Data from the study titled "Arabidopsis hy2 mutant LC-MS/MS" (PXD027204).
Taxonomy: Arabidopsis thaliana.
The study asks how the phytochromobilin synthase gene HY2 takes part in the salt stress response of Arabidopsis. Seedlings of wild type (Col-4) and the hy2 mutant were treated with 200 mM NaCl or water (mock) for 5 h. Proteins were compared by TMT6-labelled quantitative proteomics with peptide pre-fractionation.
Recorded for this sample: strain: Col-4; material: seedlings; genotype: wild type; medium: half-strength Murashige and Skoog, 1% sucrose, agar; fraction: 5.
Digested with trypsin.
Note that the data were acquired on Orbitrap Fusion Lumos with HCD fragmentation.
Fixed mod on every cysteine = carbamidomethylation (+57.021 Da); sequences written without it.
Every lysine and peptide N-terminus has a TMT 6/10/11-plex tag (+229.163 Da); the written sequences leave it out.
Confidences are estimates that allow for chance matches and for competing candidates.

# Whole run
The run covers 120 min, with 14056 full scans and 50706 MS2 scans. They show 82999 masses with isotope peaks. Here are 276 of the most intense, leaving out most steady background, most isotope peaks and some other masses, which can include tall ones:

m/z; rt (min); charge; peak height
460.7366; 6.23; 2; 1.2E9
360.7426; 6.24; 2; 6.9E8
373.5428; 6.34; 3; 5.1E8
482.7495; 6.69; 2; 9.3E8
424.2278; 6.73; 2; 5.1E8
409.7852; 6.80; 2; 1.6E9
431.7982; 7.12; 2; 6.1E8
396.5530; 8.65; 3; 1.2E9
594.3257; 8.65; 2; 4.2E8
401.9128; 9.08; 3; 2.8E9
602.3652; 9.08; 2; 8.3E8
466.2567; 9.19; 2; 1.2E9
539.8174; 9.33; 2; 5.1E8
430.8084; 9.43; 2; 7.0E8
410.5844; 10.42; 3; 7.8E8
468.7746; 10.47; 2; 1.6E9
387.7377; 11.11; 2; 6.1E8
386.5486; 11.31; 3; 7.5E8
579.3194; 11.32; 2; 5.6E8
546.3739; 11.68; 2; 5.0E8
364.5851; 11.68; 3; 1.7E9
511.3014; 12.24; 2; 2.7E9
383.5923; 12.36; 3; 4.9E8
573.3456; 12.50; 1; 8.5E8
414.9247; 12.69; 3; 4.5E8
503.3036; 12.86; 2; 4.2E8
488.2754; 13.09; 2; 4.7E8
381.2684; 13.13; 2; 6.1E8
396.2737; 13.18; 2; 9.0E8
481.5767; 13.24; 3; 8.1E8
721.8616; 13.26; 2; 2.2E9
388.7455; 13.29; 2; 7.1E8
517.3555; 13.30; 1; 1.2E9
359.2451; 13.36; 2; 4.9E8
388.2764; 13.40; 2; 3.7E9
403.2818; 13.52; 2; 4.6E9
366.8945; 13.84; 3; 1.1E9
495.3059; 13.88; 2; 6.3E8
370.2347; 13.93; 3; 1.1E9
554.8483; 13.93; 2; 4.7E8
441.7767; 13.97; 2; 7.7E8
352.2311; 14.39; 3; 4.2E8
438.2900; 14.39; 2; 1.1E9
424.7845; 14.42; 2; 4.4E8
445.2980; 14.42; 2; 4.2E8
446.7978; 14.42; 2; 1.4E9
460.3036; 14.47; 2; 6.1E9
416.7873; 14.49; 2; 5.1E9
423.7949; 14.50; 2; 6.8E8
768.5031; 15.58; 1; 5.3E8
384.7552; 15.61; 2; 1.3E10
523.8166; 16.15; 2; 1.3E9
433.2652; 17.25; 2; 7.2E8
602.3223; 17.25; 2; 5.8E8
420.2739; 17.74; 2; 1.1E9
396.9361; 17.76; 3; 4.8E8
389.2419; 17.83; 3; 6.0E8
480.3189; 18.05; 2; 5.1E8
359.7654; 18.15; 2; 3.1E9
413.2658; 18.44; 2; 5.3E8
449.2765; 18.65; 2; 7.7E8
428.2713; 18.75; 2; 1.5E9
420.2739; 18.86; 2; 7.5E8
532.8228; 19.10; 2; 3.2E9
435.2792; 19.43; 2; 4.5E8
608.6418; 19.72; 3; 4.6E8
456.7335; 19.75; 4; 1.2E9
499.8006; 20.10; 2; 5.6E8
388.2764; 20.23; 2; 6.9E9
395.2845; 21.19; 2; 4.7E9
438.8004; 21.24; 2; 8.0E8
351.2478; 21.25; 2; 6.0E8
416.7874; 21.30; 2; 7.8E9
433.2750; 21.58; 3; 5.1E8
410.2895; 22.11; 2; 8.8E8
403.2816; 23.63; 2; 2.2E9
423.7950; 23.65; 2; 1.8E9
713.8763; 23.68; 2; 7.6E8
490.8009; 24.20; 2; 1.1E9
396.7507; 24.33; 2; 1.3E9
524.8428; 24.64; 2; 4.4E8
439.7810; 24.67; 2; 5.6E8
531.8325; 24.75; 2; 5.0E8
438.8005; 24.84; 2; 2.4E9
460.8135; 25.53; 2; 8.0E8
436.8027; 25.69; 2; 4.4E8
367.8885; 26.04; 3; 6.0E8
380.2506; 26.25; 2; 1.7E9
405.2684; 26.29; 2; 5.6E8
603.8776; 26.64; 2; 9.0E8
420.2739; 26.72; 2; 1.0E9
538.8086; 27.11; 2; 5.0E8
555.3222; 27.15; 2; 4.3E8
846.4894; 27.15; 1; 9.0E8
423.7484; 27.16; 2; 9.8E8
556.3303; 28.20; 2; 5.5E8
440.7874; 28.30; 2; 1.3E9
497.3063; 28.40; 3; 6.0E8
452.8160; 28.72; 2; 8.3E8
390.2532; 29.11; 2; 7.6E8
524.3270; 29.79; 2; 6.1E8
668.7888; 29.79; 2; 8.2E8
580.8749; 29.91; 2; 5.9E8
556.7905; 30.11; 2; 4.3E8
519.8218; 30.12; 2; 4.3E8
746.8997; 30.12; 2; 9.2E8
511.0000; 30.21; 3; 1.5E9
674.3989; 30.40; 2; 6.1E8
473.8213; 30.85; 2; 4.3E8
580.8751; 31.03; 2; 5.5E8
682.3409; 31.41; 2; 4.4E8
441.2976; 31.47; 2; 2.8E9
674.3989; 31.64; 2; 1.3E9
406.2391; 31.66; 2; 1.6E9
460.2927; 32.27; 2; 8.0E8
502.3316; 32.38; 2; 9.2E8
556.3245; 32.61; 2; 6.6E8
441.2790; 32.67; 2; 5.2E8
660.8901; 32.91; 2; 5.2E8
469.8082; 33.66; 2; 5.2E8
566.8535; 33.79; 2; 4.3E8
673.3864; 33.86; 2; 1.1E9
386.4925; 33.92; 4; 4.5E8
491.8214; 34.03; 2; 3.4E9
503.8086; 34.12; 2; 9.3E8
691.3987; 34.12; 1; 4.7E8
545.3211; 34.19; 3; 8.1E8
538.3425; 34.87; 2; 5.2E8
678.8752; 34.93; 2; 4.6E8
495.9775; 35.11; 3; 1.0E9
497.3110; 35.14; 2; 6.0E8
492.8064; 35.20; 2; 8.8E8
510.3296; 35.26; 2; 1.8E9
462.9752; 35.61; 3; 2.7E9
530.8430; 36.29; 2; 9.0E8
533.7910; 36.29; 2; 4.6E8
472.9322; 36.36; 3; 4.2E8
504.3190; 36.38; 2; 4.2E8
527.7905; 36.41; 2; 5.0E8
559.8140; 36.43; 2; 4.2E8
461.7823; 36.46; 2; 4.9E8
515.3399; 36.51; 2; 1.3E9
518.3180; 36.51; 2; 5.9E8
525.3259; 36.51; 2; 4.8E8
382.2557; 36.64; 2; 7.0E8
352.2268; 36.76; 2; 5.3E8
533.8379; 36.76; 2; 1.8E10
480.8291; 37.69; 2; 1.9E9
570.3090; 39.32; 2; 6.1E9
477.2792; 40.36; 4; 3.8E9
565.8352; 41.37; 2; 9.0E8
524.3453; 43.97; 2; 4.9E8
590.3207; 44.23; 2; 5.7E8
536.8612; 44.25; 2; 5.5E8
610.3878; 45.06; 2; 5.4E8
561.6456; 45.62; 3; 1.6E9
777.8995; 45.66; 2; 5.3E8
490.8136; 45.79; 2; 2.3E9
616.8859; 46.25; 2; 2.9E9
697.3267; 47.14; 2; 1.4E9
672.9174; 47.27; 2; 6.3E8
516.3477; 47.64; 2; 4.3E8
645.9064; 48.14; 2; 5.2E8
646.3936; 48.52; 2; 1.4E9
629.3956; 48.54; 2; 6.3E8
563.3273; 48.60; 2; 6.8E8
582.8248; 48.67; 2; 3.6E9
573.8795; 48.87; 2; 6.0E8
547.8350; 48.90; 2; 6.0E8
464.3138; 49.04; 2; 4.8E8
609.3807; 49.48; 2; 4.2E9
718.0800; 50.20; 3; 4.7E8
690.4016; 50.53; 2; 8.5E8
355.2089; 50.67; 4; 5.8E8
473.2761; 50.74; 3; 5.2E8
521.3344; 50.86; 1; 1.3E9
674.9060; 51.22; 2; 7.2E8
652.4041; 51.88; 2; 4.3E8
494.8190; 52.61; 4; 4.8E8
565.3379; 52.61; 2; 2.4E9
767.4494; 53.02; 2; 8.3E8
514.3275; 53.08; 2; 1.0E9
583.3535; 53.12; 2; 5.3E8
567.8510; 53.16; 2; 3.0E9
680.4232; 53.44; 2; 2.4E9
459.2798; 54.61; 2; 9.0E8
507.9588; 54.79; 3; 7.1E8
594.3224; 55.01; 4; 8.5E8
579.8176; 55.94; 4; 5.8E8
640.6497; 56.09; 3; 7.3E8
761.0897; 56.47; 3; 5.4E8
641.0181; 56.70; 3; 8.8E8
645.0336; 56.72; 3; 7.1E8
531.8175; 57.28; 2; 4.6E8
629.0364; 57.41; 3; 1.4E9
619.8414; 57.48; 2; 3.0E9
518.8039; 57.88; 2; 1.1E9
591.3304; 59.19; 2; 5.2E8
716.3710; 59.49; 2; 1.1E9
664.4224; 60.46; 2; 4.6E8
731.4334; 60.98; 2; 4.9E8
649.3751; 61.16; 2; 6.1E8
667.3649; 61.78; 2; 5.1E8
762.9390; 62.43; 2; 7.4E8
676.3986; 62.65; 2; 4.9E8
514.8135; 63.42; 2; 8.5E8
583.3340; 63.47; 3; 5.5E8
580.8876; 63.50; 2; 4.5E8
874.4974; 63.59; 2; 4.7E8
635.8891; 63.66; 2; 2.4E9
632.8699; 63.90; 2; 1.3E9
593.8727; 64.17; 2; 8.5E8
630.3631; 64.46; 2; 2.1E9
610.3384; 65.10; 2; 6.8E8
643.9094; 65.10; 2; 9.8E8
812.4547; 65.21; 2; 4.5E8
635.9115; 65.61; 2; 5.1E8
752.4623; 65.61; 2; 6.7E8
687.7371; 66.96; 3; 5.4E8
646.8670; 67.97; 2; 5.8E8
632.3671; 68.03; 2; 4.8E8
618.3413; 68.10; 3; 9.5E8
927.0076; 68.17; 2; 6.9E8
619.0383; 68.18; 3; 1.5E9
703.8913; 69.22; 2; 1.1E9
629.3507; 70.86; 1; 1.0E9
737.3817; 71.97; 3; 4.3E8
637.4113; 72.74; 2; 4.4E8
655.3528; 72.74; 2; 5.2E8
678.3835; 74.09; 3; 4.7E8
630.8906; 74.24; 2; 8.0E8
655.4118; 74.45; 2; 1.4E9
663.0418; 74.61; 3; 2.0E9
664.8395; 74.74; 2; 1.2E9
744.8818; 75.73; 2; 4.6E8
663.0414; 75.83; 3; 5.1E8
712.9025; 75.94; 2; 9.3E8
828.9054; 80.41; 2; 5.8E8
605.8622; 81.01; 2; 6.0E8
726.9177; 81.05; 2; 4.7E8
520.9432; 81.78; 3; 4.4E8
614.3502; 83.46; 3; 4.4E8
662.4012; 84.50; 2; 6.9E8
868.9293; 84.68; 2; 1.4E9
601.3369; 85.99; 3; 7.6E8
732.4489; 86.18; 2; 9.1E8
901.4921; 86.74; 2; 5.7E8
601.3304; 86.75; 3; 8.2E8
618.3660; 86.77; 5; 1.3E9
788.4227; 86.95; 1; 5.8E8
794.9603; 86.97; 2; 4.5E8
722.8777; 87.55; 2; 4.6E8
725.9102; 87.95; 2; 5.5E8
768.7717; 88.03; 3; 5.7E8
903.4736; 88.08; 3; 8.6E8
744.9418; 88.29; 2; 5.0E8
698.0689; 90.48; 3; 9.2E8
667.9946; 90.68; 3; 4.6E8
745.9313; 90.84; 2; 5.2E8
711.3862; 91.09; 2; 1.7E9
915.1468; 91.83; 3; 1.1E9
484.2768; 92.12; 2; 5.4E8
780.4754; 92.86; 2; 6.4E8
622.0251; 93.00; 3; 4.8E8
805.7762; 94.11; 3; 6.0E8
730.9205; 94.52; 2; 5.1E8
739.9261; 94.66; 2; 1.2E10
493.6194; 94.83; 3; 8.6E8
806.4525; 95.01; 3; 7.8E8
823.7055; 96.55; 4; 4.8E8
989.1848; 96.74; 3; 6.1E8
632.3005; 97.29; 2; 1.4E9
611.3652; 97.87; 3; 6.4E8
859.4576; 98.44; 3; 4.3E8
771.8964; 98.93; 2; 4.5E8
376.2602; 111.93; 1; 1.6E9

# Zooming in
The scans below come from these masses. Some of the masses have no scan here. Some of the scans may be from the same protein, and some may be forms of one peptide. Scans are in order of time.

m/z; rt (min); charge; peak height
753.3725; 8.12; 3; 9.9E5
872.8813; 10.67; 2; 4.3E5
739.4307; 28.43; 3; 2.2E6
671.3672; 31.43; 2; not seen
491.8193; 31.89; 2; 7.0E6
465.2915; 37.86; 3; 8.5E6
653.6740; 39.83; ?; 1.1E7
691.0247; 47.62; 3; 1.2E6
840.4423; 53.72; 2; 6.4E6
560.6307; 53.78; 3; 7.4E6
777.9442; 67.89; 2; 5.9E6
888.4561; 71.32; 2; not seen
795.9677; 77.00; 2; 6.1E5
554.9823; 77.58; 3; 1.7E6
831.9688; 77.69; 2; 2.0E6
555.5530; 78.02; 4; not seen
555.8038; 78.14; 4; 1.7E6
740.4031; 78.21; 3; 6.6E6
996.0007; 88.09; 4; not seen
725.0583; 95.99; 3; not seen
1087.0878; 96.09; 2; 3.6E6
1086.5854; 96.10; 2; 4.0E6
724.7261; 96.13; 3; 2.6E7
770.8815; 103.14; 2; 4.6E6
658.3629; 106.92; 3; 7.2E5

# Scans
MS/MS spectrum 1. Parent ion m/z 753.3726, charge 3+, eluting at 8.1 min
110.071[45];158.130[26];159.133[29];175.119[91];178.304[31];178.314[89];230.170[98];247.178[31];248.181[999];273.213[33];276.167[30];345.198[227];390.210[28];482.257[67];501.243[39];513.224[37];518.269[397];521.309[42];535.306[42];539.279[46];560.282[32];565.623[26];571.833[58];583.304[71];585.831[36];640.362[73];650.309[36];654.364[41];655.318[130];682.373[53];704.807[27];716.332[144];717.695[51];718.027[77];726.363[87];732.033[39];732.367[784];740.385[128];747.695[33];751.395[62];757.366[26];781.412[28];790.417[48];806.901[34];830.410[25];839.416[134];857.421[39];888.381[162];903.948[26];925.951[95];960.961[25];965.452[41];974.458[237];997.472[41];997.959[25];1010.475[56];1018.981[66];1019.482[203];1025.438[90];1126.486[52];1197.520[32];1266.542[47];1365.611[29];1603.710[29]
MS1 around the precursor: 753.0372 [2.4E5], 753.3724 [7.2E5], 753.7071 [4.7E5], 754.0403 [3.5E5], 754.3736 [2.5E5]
Candidate: no peptide assigned

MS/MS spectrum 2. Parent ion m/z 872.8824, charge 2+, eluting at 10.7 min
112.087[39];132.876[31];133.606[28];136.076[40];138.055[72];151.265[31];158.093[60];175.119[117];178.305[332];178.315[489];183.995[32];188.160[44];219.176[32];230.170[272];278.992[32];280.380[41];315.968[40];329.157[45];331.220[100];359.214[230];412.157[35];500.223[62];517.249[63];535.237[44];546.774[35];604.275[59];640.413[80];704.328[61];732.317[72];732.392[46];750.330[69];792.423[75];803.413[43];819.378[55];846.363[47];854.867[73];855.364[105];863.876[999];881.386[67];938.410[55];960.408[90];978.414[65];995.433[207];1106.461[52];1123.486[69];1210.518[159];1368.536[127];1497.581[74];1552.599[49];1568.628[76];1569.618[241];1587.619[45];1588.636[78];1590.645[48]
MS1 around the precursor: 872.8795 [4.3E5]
Candidate: not identified

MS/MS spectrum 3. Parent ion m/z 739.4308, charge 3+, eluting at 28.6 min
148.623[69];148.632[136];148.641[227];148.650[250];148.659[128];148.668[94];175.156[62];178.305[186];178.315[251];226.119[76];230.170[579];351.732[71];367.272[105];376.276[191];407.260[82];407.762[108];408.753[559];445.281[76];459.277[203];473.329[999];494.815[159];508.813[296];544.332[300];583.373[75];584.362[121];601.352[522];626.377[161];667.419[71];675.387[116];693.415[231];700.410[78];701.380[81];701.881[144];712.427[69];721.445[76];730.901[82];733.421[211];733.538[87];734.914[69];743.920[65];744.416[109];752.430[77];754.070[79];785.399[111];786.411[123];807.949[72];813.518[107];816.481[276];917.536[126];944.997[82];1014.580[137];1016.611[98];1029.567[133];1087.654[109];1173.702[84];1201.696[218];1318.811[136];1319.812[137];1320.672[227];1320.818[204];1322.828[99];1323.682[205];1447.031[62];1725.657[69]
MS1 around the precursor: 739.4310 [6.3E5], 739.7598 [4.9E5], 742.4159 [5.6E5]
Candidate: not identified

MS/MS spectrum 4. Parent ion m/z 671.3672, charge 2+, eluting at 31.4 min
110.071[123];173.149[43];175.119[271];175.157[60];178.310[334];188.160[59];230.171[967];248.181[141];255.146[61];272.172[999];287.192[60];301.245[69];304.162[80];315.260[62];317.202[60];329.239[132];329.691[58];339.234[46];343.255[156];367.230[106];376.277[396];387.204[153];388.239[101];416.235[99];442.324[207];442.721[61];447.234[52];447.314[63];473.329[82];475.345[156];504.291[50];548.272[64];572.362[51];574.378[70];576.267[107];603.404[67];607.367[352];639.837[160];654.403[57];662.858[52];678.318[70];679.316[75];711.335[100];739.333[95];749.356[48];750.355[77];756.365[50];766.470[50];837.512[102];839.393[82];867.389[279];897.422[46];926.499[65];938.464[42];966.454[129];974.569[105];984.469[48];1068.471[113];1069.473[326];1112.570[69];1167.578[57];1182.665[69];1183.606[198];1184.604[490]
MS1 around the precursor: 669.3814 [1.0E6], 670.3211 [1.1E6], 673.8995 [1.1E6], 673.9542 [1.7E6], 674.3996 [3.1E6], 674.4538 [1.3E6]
Candidate: GECYQVK
P(correct): 0.99
Could also be: n/a
Source protein: PHD finger family protein (At3g08020, Q0WKW1)
Fragment assignments: cleaved tag = 230.171, y1 = 376.277, b5 = 867.389, y2 = 475.345, b6 = 966.454, b3 = 576.267, a2 = 388.239, a4 = 711.335, b2 = 416.235, b4 = 739.333, a5 = 839.393, y3 = 603.404, y5 = 926.499, a3 = 548.272, b1 = 287.192, parent-NH3^2+ = 662.858, y4 = 766.470, a6 = 938.464

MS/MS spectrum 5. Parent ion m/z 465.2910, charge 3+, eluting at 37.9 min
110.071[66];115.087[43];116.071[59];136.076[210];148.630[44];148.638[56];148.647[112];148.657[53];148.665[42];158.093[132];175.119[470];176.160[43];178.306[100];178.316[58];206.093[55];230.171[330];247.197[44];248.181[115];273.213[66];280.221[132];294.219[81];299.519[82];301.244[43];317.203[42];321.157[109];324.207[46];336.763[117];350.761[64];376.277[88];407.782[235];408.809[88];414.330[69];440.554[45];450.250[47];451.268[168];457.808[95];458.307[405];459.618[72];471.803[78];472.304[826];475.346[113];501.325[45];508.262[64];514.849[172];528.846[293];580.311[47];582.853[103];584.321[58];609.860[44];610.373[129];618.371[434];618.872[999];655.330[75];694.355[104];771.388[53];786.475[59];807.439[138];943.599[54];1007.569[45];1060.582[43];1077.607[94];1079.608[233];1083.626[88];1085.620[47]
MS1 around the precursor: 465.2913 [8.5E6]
Candidate: KINEIYR
P(correct): 0.99
Could also be: n/a
Source protein: Alkaline/neutral invertase E, chloroplastic (INVE, Q9FK88) (or a close relative)
Fragment assignments: b4^2+ = 472.304, y1 = 175.119, cleaved tag = 230.171, b5^2+ = 528.846, b3^2+ = 407.782, imm(Y) = 136.076, y3 = 451.268, y6 = 807.439, y1-NH3 = 158.093, b6^2+ = 610.373, y2-NH3 = 321.157, y5 = 694.355, b1^2+ = 294.219, parent-NH3^3+ = 459.618, b2^2+ = 350.761, b4 = 943.599, y4 = 580.311

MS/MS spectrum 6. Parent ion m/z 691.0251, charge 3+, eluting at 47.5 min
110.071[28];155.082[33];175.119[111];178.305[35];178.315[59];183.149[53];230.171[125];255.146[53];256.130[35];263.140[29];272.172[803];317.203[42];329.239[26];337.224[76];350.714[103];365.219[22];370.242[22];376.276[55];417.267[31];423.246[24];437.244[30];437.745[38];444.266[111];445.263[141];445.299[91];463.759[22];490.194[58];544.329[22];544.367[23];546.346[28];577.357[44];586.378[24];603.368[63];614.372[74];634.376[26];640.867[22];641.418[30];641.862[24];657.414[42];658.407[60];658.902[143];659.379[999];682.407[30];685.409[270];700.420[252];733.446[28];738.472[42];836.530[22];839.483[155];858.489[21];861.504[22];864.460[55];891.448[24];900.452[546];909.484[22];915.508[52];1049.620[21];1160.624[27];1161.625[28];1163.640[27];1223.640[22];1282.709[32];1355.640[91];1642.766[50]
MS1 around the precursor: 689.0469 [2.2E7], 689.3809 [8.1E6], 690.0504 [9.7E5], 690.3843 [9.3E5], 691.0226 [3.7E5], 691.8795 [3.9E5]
Candidate: SQPPMRPSSLPGGYDPR
P(correct): 0.75
Could also be: n/a
Source protein: Protein SLOW WALKER 2 (SWA2, F4IDC2), if the peptide is right
Fragment assignments: y2 = 272.172, b15^2+ = 900.452, b2 = 445.263, cleaved tag = 230.171, y1 = 175.119, internal PGGYD = 490.194, y2-NH3 = 255.146, b1 = 317.203, a2 = 417.267, b15-H2O^2+ = 891.448, b6^2+ = 463.759, b6-NH3 = 909.484

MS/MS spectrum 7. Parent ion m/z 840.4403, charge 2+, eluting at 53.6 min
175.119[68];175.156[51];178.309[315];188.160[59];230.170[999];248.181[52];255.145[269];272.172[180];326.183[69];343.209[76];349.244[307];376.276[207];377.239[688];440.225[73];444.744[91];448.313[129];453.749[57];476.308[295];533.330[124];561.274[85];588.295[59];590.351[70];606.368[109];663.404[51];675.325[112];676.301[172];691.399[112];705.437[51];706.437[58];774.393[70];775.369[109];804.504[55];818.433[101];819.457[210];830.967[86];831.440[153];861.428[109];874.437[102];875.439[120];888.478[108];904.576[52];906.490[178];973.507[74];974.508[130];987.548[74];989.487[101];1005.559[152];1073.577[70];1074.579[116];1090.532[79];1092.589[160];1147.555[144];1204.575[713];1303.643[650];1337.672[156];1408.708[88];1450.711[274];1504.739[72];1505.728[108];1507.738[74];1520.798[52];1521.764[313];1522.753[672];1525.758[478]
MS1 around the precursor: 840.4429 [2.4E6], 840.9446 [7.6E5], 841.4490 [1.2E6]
Candidate: FVGGTQSVSMNAPR
P(correct): 0.99
Could also be: n/a
Source protein: Mitochondrial import inner membrane translocase subunit TIM17-2 (TIM17-2, Q9SP35)
Fragment assignments: cleaved tag = 230.170, y12 = 1204.575, b1 = 377.239, y13 = 1303.643, a1 = 349.244, b2 = 476.308, y2-NH3 = 255.145, b6 = 819.457, y2 = 272.172, b7 = 906.490, b9 = 1092.589, b11 = 1337.672, parent-H2O^2+ = 831.440, b8 = 1005.559, y11 = 1147.555, a2 = 448.313, b3 = 533.330, b9-H2O = 1074.579, y6 = 675.325, b5 = 691.399, y8 = 861.428, b7-H2O = 888.478, y9 = 989.487, b12 = 1408.708, y10 = 1090.532, y3 = 343.209, b8-H2O = 987.548, y4-NH3 = 440.225, y7 = 774.393, b4 = 590.351, y3-NH3 = 326.183, y1 = 175.119, y5 = 588.295, a5 = 663.404

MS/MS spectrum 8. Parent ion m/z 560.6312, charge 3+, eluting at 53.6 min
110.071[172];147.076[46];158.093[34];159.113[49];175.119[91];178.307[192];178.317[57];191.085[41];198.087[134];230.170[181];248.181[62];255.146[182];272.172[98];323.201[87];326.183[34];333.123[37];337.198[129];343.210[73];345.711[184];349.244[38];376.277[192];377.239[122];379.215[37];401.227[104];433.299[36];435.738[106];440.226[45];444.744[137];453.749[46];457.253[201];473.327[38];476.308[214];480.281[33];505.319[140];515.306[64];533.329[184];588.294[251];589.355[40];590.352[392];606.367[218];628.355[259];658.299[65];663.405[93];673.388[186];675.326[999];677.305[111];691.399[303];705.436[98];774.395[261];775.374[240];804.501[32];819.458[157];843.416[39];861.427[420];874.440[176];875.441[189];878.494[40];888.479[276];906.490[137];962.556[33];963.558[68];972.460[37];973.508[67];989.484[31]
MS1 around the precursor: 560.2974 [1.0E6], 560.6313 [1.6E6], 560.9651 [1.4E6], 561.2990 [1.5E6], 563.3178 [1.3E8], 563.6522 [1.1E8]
The same neutral mass as scan 7, in a different charge state and at about the same time. The peaks in common include that scan's y1, y2, y3, y5, y6, y7, y8 and y9.
Candidate: FVGGTQSVSMNAPR
P(correct): 0.99
Could also be: n/a
Source protein: Mitochondrial import inner membrane translocase subunit TIM17-2 (TIM17-2, Q9SP35)
Fragment assignments: y6 = 675.326, y8 = 861.427, b4 = 590.352, b5 = 691.399, b7-H2O = 888.479, y7 = 774.395, y5 = 588.294, b2 = 476.308, y4 = 457.253, b5-H2O = 673.388, b3 = 533.329, y2-NH3 = 255.146, cleaved tag = 230.170, b6 = 819.458, b7 = 906.490, b1 = 377.239, y2 = 272.172, a5 = 663.405, y1 = 175.119, y3 = 343.210, y6-NH3 = 658.299, y4-NH3 = 440.226, a7 = 878.494, y8-H2O = 843.416, a1 = 349.244, internal SMN = 333.123, y9-NH3 = 972.460, y3-NH3 = 326.183, y1-NH3 = 158.093, y9 = 989.484

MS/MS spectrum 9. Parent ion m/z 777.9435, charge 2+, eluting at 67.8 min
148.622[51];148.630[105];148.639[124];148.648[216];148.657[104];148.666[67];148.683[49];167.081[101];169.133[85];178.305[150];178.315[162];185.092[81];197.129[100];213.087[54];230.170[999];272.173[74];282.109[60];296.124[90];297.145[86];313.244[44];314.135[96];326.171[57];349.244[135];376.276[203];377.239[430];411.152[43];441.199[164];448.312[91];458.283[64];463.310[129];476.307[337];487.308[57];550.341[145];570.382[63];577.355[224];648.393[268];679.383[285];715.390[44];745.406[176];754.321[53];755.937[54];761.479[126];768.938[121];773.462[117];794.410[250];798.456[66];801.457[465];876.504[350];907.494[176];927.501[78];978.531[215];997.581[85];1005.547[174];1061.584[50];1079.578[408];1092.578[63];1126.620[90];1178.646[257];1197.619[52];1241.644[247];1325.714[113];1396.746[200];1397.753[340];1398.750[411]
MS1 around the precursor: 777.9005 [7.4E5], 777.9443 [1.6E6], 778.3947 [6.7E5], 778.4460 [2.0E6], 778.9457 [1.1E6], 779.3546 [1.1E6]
Candidate: FVTALDESSK
P(correct): 0.99
Could also be: n/a
Source protein: Protein SLOW WALKER 2 (SWA2, F4IDC2)
Fragment assignments: cleaved tag = 230.170, b1 = 377.239, y8 = 1079.578, b6 = 876.504, b2 = 476.307, y4 = 679.383, b4 = 648.393, y9 = 1178.646, y5 = 794.410, b3 = 577.355, y7 = 978.531, y1 = 376.276, y6 = 907.494, b7 = 1005.547, y3 = 550.341, a1 = 349.244, y2 = 463.310, b5 = 761.479, parent-H2O^2+ = 768.938, a2 = 448.312, b8 = 1092.578

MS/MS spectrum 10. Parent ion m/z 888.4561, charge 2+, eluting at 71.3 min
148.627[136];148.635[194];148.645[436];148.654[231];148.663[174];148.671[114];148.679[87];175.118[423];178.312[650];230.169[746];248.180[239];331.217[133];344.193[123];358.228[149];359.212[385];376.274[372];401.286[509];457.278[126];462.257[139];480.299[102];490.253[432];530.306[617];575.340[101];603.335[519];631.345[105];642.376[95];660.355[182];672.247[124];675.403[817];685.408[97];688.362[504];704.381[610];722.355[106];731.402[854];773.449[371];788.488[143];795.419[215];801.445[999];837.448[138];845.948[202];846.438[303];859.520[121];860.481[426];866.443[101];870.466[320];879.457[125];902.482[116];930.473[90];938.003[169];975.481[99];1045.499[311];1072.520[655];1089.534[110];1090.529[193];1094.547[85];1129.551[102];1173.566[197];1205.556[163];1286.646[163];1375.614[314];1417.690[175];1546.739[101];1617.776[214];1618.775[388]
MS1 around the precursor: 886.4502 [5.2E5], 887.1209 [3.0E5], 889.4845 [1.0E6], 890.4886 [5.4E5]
Candidate: EMLTPEDGSADLIR
P(correct): 0.99
Could also be: n/a
Source protein: Alkaline/neutral invertase E, chloroplastic (INVE, Q9FK88)
Fragment assignments: b5 = 801.445, y7 = 731.402, cleaved tag = 230.169, y10 = 1072.520, b4 = 704.381, b3 = 603.335, y3 = 401.286, b2 = 490.253, y1 = 175.118, b1 = 359.212, b11 = 1375.614, b7 = 1045.499, y8 = 846.438, y11 = 1173.566, y13 = 1417.690, y12 = 1286.646, a2 = 462.257, a1 = 331.217, parent-H2O^2+ = 879.457, a6 = 902.482, a3 = 575.340, y9 = 975.481, b6 = 930.473

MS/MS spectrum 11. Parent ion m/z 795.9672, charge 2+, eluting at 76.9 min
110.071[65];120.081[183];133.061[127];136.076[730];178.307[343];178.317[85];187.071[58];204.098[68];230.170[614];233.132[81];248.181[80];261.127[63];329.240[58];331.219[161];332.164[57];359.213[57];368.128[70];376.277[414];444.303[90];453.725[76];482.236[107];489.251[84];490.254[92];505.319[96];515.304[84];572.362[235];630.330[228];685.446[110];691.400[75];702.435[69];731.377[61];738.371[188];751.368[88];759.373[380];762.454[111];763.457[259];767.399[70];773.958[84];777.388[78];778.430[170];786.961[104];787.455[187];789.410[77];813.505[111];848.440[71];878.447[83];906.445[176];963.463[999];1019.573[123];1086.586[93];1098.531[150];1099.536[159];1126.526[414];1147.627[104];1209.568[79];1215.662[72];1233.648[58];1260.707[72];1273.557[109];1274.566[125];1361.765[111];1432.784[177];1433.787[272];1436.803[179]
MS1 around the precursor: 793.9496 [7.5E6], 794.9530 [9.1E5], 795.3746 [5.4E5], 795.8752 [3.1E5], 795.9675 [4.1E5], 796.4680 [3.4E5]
Candidate: TLQLQSWEK
P(correct): 0.99
Could also be: n/a
Source protein: Alkaline/neutral invertase E, chloroplastic (INVE, Q9FK88) (or a close relative)
Fragment assignments: cleaved tag = 230.170, y1 = 376.277, b3 = 572.362, parent-NH3^2+ = 787.455, y4 = 778.430, b1 = 331.219, y6 = 1019.573, b5 = 813.505, b4 = 685.446, y7 = 1147.627, parent-H2O^2+ = 786.961, y2 = 505.319, b2 = 444.303, y3 = 691.400, b8 = 1215.662, y8 = 1260.707

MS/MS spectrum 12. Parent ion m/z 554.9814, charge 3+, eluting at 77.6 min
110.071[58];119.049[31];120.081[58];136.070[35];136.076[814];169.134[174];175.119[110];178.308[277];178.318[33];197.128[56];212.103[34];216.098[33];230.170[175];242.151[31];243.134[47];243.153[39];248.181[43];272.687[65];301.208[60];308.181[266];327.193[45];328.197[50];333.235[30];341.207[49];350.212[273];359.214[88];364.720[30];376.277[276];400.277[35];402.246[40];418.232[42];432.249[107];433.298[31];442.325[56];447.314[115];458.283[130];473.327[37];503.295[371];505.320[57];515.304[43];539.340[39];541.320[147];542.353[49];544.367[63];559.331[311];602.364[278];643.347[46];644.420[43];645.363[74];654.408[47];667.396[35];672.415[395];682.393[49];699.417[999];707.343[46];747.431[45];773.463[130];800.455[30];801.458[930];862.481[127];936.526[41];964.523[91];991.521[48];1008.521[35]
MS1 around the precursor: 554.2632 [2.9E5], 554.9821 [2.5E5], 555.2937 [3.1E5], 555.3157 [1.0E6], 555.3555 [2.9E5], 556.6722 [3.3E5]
Candidate: EVTLEYPVTNLR
P(correct): 0.99
Could also be: n/a
Source protein: GCN5-related N-acetyltransferase 9 (GNAT9, Q8S8E7)
Fragment assignments: y6 = 699.417, b5 = 801.458, imm(Y) = 136.076, b4 = 672.415, y4 = 503.295, b3 = 559.331, y5 = 602.364, y6^2+ = 350.212, cleaved tag = 230.170, internal PV-CO = 169.134, b3-H2O = 541.320, a5 = 773.463, b2 = 458.283, y7 = 862.481, y1 = 175.119, b6 = 964.523, b1 = 359.214, internal PV = 197.128, y6-NH3 = 682.393, y6-H2O^2+ = 341.207, y8 = 991.521, internal LE = 243.134, b4-H2O = 654.408, a4 = 644.420, a6 = 936.526, y3 = 402.246, internal TN = 216.098

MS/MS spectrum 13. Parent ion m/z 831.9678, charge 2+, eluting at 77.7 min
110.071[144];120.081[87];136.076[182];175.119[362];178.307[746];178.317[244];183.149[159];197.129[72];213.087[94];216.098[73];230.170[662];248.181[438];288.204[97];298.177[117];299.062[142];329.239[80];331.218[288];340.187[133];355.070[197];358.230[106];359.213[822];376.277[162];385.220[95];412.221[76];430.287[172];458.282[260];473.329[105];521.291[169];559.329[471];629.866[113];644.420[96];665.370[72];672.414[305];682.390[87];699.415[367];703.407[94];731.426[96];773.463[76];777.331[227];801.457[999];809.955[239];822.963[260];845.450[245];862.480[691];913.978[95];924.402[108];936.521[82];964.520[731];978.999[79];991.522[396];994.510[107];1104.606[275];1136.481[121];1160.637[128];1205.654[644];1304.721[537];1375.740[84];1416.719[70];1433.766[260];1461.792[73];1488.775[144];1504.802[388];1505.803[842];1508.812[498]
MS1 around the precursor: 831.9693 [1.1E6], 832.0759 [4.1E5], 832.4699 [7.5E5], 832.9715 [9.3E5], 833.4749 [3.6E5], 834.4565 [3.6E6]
Same neutral mass as scan 12, in a different charge state and at about the same time. Recurring here: that scan's b3, b4, b5, b6, y1, y6, y7 and y8.
Candidate: EVTLEYPVTNLR
P(correct): 0.99
Could also be: n/a
Source protein: GCN5-related N-acetyltransferase 9 (GNAT9, Q8S8E7)
Fragment assignments: b5 = 801.457, b1 = 359.213, b6 = 964.520, y7 = 862.480, cleaved tag = 230.170, y10 = 1205.654, y11 = 1304.721, b3 = 559.329, y8 = 991.522, y6 = 699.415, y1 = 175.119, b4 = 672.414, a1 = 331.218, y9 = 1104.606, b2 = 458.282, parent-H2O^2+ = 822.963, y7-NH3 = 845.450, imm(Y) = 136.076, a2 = 430.287, b8 = 1160.637, internal PVT = 298.177, y2 = 288.204, a4 = 644.420, y3-NH3 = 385.220, y6-NH3 = 682.390, b10 = 1375.740, a6 = 936.521, a5 = 773.463, internal PVTN = 412.221, internal TN = 216.098, internal PV = 197.129

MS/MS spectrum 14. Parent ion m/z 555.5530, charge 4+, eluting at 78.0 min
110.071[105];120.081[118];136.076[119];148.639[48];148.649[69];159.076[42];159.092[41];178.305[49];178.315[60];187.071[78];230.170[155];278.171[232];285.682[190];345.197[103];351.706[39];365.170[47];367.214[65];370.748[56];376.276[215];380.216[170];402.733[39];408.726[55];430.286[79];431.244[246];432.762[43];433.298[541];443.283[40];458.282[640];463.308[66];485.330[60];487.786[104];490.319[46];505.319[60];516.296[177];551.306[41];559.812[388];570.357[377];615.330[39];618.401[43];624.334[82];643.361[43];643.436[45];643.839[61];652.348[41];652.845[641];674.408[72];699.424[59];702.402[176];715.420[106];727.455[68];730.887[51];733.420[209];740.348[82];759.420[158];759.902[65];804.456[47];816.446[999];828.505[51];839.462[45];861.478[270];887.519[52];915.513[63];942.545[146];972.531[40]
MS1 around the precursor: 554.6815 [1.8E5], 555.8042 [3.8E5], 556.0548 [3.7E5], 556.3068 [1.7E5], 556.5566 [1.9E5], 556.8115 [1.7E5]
Candidate: DLPFGGVGESGIGAYHGK
P(correct): 0.50
Could also be: DLPFGGVGESGLGAYHGK 0.50
Source protein: Aldehyde dehydrogenase family 3 member I1, chloroplastic (ALDH3I1, Q8W033)
Fragment assignments under the best match: b6 = 816.446, y11^2+ = 652.845, b2 = 458.282, y2 = 433.298, y9^2+ = 559.812, y3 = 570.357, y6 = 861.478, y6^2+ = 431.244, y1 = 376.276, y4 = 733.420, y3^2+ = 285.682, y8^2+ = 516.296, b4 = 702.402, b5 = 759.420, cleaved tag = 230.170, imm(Y) = 136.076, imm(F) = 120.081, imm(H) = 110.071, y7^2+ = 487.786, b1 = 345.197, y10^2+ = 624.334, a2 = 430.286, internal GE = 187.071, a4 = 674.408, y4^2+ = 367.214, b7 = 915.513, y11-H2O^2+ = 643.839, a7 = 887.519, y13^2+ = 730.887, y5 = 804.456, internal GE-CO = 159.076, b8 = 972.531, y5^2+ = 402.733, y10-H2O^2+ = 615.330

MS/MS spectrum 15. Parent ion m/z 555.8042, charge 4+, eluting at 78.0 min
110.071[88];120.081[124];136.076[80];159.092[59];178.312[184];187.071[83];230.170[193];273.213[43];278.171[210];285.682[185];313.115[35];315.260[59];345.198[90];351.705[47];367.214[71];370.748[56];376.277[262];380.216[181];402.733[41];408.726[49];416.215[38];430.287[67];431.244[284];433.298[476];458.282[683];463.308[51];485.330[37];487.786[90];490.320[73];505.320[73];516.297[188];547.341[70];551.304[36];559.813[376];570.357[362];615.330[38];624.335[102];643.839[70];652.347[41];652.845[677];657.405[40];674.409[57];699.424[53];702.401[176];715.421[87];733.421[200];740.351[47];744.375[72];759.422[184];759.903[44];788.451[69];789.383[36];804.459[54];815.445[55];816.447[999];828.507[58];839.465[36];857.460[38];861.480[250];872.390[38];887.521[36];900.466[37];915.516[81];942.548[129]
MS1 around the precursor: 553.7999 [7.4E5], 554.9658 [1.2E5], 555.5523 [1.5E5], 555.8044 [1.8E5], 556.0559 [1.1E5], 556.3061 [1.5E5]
Candidate: DLPFGGVGESGIGAYHGK picked at isotope +1
P(correct): 0.50
Could also be: DLPFGGVGESGLGAYHGK picked at isotope +1 0.50
Source protein: Aldehyde dehydrogenase family 3 member I1, chloroplastic (ALDH3I1, Q8W033)
Fragment assignments under the best match: b6 = 816.447, b2 = 458.282, y11^2+ = 652.845, y2 = 433.298, y9^2+ = 559.813, y3 = 570.357, y6^2+ = 431.244, y1 = 376.277, y6 = 861.480, y4 = 733.421, cleaved tag = 230.170, y8^2+ = 516.297, y3^2+ = 285.682, b5 = 759.422, b4 = 702.401, imm(F) = 120.081, y10^2+ = 624.335, b1 = 345.198, y7^2+ = 487.786, imm(H) = 110.071, internal GE = 187.071, b7 = 915.516, imm(Y) = 136.076, y4^2+ = 367.214, y11-H2O^2+ = 643.839, a6 = 788.451, a2 = 430.287, a4 = 674.409, y5 = 804.459, y5^2+ = 402.733, y10-H2O^2+ = 615.330, a7 = 887.521

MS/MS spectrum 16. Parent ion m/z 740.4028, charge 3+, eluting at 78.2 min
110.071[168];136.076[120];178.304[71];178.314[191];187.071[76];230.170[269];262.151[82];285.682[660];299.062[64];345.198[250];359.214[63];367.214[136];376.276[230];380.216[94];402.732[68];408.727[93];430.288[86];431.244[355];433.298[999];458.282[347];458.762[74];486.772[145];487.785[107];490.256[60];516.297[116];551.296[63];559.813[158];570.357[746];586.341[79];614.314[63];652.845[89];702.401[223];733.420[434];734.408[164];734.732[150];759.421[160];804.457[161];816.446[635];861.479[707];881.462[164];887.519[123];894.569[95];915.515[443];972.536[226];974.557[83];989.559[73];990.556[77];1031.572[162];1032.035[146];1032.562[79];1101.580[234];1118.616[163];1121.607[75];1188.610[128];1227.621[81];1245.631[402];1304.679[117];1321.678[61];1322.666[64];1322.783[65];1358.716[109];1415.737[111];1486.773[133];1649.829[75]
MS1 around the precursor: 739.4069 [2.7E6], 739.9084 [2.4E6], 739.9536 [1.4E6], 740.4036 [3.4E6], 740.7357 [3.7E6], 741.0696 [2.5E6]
Candidate: DLPFGGVGESGIGAYHGK
P(correct): 0.50
Could also be: DLPFGGVGESGLGAYHGK 0.50
Source protein: Aldehyde dehydrogenase family 3 member I1, chloroplastic (ALDH3I1, Q8W033)
Fragment assignments under the best match: y2 = 433.298, y3 = 570.357, y6 = 861.479, y3^2+ = 285.682, b6 = 816.446, b7 = 915.515, y4 = 733.420, b11 = 1245.631, y6^2+ = 431.244, b2 = 458.282, cleaved tag = 230.170, b1 = 345.198, b9 = 1101.580, y1 = 376.276, b8 = 972.536, b4 = 702.401, imm(H) = 110.071, y16^2+ = 881.462, y9 = 1118.616, y5 = 804.457, b5 = 759.421, y9^2+ = 559.813, parent-NH3^3+ = 734.732, y4^2+ = 367.214, b14 = 1486.773, b10 = 1188.610, a7 = 887.519, imm(Y) = 136.076, y11 = 1304.679, y8^2+ = 516.297, b13 = 1415.737, b12 = 1358.716, y7^2+ = 487.785, y11^2+ = 652.845, a2 = 430.288, y7 = 974.557, b11-H2O = 1227.621, internal GE = 187.071, b15 = 1649.829, y5^2+ = 402.732, y9-NH3^2+ = 551.296

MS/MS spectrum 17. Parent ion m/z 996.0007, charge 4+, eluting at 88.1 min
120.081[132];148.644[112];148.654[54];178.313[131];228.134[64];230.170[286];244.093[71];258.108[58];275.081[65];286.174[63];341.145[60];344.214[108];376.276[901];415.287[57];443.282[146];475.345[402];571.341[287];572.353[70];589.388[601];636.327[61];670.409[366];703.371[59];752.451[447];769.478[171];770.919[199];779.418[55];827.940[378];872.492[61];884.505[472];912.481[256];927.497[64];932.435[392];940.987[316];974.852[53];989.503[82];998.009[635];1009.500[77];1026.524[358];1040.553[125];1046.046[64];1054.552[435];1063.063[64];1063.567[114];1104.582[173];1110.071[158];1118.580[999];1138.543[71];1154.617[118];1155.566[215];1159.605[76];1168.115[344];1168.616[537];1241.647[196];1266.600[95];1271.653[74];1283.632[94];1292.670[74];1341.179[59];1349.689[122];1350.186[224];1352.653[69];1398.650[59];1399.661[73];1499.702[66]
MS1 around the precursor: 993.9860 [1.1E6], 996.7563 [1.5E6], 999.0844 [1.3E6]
Candidate: NVQVVDGSNELRNPENLQVFTDQENCYNVK
P(correct): 0.99
Could also be: n/a
Source protein: AT2G44210 protein (At2g44210, B9DGK6)
Fragment assignments: b18^2+ = 1118.580, y1 = 376.276, b16^2+ = 998.009, y3 = 589.388, b19^2+ 13C = 1168.616, b6 = 884.505, y4 = 752.451, b17^2+ = 1054.552, y2 = 475.345, b13^2+ = 827.940, b4 = 670.409, y6 = 1026.524, b19^2+ = 1168.115, b15^2+ = 940.987, b3 = 571.341, cleaved tag = 230.170, y5 = 912.481, b22^2+ 13C = 1350.186, y7 = 1155.566, b12^2+ = 770.919, b20^2+ = 1241.647, b5 = 769.478, b18-NH3^2+ = 1110.071, b2 = 443.282, imm(F) = 120.081, b22^2+ = 1349.689, b1 = 344.214, y8-NH3 = 1266.600, y8 = 1283.632, b16-NH3^2+ = 989.503, y6-NH3 = 1009.500, b19-NH3^2+ = 1159.605, b10 = 1271.653, y9 13C = 1399.661, internal NE = 244.093, y7-NH3 = 1138.543, y10 = 1499.702, internal NC = 275.081, internal VQ = 228.134, b17-NH3^2+ = 1046.046, internal NPE = 341.145, y9 = 1398.650, b22-NH3^2+ = 1341.179, internal QE = 258.108, a2 = 415.287

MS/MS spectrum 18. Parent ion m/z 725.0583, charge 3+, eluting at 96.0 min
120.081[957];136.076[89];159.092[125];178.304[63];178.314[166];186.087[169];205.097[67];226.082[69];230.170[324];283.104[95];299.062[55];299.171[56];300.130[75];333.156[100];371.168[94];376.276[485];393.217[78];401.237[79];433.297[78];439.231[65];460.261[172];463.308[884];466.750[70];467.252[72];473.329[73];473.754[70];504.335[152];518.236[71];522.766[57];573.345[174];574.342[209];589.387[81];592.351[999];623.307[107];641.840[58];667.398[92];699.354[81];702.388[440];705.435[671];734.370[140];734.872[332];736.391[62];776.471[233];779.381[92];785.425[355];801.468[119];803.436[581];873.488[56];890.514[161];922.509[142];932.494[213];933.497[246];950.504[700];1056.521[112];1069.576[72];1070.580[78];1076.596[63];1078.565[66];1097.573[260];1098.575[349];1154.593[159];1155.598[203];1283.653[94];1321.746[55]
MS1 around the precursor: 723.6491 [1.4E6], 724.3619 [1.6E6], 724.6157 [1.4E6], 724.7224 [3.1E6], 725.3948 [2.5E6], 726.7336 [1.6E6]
Candidate: TELETFFGQNALESK picked at isotope +1
P(correct): 0.98
Could also be: n/a
Source protein: Aldehyde dehydrogenase family 3 member I1, chloroplastic (ALDH3I1, Q8W033)
Fragment assignments: y3 = 592.351, imm(F) = 120.081, y2 = 463.308, b6 = 950.504, y4 = 705.435, b5 = 803.436, y1 = 376.276, b4 = 702.388, b5-H2O = 785.425, b7 13C = 1098.575, cleaved tag = 230.170, b7 = 1097.573, b6-H2O 13C = 933.497, y5 = 776.471, b6-H2O = 932.494, y3-H2O = 574.342, b8 13C = 1155.598, b3 = 573.345, b2 = 460.261, internal GQ = 186.087, y6 = 890.514, b8 = 1154.593, a6 = 922.509, internal FGQ = 333.156, internal GQNA = 371.168, a7 13C = 1070.580, internal GQN = 300.130, a7 = 1069.576, internal FG = 205.097, internal NAL = 299.171, y6-NH3 = 873.488

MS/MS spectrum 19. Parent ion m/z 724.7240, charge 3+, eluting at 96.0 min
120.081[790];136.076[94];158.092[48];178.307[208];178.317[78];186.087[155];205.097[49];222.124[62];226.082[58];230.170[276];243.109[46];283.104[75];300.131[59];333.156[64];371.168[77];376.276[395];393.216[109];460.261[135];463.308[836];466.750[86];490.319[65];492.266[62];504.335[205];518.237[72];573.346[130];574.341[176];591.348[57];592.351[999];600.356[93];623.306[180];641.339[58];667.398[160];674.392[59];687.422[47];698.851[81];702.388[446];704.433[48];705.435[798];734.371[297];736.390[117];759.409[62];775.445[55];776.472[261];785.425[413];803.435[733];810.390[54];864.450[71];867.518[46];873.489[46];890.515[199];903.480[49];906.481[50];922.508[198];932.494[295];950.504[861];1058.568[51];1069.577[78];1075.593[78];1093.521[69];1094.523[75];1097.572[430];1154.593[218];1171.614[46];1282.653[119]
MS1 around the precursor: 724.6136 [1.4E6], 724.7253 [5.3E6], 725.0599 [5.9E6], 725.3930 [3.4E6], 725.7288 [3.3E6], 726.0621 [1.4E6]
Candidate: TELETFFGQNALESK
P(correct): 0.99
Could also be: n/a
Source protein: Aldehyde dehydrogenase family 3 member I1, chloroplastic (ALDH3I1, Q8W033)
Fragment assignments: y3 = 592.351, b6 = 950.504, y2 = 463.308, y4 = 705.435, imm(F) = 120.081, b5 = 803.435, b4 = 702.388, b7 = 1097.572, b5-H2O = 785.425, y1 = 376.276, b6-H2O = 932.494, cleaved tag = 230.170, y5 = 776.472, b8 = 1154.593, y6 = 890.515, a6 = 922.508, y3-H2O = 574.341, internal GQ = 186.087, b2 = 460.261, b3 = 573.346, b9 = 1282.653, y8 = 1075.593, a7 = 1069.577, internal GQNA = 371.168, internal FGQ = 333.156, internal GQN = 300.131, a4 = 674.392, a5 = 775.445, y8-NH3 = 1058.568, internal FG = 205.097, internal GQ-CO = 158.092, y4-H2O = 687.422, internal QN = 243.109, y6-NH3 = 873.489

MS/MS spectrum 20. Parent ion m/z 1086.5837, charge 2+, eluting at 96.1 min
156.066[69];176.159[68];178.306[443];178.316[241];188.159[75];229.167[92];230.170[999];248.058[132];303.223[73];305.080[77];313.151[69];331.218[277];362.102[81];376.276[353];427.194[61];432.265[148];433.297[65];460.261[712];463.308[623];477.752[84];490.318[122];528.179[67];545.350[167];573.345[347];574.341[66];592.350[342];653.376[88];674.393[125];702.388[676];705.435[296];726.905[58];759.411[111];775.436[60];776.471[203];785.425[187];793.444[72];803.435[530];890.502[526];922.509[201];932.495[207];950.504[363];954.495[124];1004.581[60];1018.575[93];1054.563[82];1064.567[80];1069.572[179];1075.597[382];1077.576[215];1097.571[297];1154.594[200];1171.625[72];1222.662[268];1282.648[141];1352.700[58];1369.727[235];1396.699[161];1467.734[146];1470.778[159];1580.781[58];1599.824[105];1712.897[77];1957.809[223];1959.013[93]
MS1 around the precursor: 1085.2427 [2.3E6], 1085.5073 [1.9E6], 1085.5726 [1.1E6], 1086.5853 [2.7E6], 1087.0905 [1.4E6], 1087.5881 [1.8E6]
The same neutral mass as scan 19, at another charge and at about the same time. Recurring here: scan 19's b8, b9, y1, y2, y3, y4, y5 and y8.
Candidate: TELETFFGQNALESK
P(correct): 0.99
Could also be: n/a
Source protein: Aldehyde dehydrogenase family 3 member I1, chloroplastic (ALDH3I1, Q8W033)
Fragment assignments: cleaved tag = 230.170, b2 = 460.261, b4 = 702.388, y2 = 463.308, b5 = 803.435, y8 = 1075.597, b6 = 950.504, y1 = 376.276, b3 = 573.345, y3 = 592.350, b7 = 1097.571, y4 = 705.435, b1 = 331.218, y9 = 1222.662, y10 = 1369.727, parent-H2O^2+ = 1077.576, b6-H2O = 932.495, y5 = 776.471, a6 = 922.509, b8 = 1154.594, b5-H2O = 785.425, a7 = 1069.572, a3 = 545.350, b10 = 1396.699, y11 = 1470.778, a2 = 432.265, b11 = 1467.734, b9 = 1282.648, a4 = 674.393, y12 = 1599.824, y7 = 1018.575, y13 = 1712.897, a1 = 303.223, y3-H2O = 574.341, a5 = 775.436, y10-NH3 = 1352.700

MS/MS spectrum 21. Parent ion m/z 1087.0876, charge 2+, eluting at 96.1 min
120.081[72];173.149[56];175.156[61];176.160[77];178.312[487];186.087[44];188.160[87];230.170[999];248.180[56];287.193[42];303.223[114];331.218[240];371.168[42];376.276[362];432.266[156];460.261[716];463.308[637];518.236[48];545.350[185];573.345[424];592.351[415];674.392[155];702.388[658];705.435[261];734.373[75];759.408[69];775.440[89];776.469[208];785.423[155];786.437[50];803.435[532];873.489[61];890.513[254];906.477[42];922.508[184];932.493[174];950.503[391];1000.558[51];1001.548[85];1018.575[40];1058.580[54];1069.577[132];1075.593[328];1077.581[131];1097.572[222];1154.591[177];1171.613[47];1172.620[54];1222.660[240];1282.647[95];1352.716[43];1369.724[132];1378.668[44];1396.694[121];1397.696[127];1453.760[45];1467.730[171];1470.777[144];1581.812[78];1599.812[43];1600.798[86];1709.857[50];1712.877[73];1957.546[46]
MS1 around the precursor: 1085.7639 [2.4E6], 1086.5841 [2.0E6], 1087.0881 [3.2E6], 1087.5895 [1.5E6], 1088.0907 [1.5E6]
Candidate: TELETFFGQNALESK picked at isotope +1
P(correct): 0.99
Could also be: n/a
Source protein: Aldehyde dehydrogenase family 3 member I1, chloroplastic (ALDH3I1, Q8W033)
Fragment assignments: cleaved tag = 230.170, b2 = 460.261, b4 = 702.388, y2 = 463.308, b5 = 803.435, b3 = 573.345, y3 = 592.351, b6 = 950.503, y1 = 376.276, y8 = 1075.593, y4 = 705.435, y6 = 890.513, b1 = 331.218, y9 = 1222.660, b7 = 1097.572, y5 = 776.469, a3 = 545.350, a6 = 922.508, b8 = 1154.591, b6-H2O = 932.493, b11 = 1467.730, a2 = 432.266, b5-H2O = 785.423, a4 = 674.392, y11 = 1470.777, y10 = 1369.724, a7 = 1069.577, parent-H2O^2+ = 1077.581, b10 13C = 1397.696, b10 = 1396.694, a1 = 303.223, b9 = 1282.647, a5 = 775.440, y7-NH3 = 1001.548, y12-H2O = 1581.812, imm(F) = 120.081, y6-NH3 = 873.489, y7-H2O = 1000.558, b13 = 1709.857, y11-NH3 = 1453.760, internal GQ = 186.087, y12 = 1599.812, y10-NH3 = 1352.716, internal GQNA = 371.168, y7 = 1018.575

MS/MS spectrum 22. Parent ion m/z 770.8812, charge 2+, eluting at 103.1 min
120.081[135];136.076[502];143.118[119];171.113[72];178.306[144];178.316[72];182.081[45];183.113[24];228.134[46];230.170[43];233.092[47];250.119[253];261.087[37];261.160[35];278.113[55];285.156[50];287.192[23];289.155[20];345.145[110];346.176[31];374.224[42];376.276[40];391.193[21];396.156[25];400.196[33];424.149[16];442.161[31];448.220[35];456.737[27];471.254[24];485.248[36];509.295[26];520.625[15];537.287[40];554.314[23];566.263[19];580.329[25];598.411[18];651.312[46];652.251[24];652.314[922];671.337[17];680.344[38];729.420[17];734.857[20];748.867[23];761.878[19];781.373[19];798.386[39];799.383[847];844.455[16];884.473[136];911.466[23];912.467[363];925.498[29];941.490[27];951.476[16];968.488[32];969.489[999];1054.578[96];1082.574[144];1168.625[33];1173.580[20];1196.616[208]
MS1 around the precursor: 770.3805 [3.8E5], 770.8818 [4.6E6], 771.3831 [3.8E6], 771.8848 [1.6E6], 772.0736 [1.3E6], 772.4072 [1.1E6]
Candidate: no confident match

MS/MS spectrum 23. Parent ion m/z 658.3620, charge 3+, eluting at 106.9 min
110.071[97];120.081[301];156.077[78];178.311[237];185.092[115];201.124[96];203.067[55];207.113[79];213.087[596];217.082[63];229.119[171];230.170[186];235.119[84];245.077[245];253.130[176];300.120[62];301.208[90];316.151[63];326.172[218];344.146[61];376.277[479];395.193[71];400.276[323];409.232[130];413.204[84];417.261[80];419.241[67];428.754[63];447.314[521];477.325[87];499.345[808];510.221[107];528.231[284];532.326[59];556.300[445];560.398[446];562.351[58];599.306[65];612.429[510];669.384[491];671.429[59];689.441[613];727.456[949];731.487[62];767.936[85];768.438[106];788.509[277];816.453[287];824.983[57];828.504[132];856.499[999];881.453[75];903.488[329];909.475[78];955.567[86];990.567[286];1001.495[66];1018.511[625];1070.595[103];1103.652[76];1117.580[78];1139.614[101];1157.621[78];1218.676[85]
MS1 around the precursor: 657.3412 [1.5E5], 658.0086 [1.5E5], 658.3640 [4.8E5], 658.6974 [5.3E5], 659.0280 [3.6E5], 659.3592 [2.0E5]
Candidate: AVVIDEVDSFLFRPH
P(correct): 0.99
Could also be: n/a
Source protein: Protein SLOW WALKER 2 (SWA2, F4IDC2)
Fragment assignments: b6 = 856.499, b5 = 727.456, b3 = 499.345, y8 = 1018.511, b4 = 612.429, y5 = 669.384, y4 = 556.300, y7 = 903.488, b2 = 400.276, imm(F) = 120.081, y6 = 816.453, internal DE = 245.077, cleaved tag = 230.170, y2 = 253.130, internal ID = 229.119, a6 = 828.504, y3 = 409.232, b8 = 1070.595, b9-H2O = 1139.614, imm(H) = 110.071, internal ID-CO = 201.124, b1 = 301.208, b7 = 955.567, y2-H2O = 235.119, internal LFR = 417.261, b9 = 1157.621, y9 = 1117.580, y1 = 156.077, internal DE-CO = 217.082, internal DEV = 344.146, internal DS = 203.067

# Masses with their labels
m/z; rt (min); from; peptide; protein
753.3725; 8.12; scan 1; unknown; -
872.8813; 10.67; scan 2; unknown; -
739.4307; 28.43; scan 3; unknown; -
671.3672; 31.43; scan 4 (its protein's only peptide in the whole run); GECYQVK; PHD finger family protein (Q0WKW1) (rests on one peptide)
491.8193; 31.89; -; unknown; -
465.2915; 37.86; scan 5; KINEIYR; INVE (or a close relative)
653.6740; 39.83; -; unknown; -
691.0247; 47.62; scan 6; SQPPMRPSSLPGGYDPR (uncertain); SWA2, if the peptide is right
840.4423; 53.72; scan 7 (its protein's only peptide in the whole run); FVGGTQSVSMNAPR; TIM17-2 (rests on one peptide)
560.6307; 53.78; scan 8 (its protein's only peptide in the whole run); FVGGTQSVSMNAPR; TIM17-2 (rests on one peptide)
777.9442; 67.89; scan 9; FVTALDESSK; SWA2
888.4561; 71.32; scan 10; EMLTPEDGSADLIR; INVE
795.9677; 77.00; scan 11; TLQLQSWEK; INVE (or a close relative)
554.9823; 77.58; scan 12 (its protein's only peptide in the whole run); EVTLEYPVTNLR; GNAT9 (rests on one peptide)
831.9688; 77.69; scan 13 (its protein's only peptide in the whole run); EVTLEYPVTNLR; GNAT9 (rests on one peptide)
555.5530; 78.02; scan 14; DLPFGGVGESGIGAYHGK (I or L uncertain); ALDH3I1
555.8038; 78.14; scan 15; DLPFGGVGESGIGAYHGK picked at isotope +1 (I or L uncertain); ALDH3I1
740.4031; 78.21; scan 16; DLPFGGVGESGIGAYHGK (I or L uncertain); ALDH3I1
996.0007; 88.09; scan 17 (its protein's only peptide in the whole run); NVQVVDGSNELRNPENLQVFTDQENCYNVK; AT2G44210 protein (B9DGK6) (rests on one peptide)
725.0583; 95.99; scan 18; TELETFFGQNALESK picked at isotope +1; ALDH3I1
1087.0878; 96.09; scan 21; TELETFFGQNALESK picked at isotope +1; ALDH3I1
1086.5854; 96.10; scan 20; TELETFFGQNALESK; ALDH3I1
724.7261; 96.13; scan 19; TELETFFGQNALESK; ALDH3I1
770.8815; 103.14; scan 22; unknown; -
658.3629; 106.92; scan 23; AVVIDEVDSFLFRPH; SWA2

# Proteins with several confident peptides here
- Scans 5, 10 and 11: 3 peptides of Alkaline/neutral invertase E, chloroplastic (INVE, Q9FK88). These scans cover residues 198-206, 340-353 and 376-382 of its 617 residues. 2 of the peptides could also come from a close relative.
- Scans 9 and 23: 2 peptides of Protein SLOW WALKER 2 (SWA2, F4IDC2). These scans cover residues 308-317 and 380-394 of its 1043 residues. Scan 6 may belong here too.
- Scans 14, 15, 16, 18, 19, 20 and 21: 2 peptides of Aldehyde dehydrogenase family 3 member I1, chloroplastic (ALDH3I1, Q8W033). These scans cover residues 338-352 and 475-492 of its 550 residues.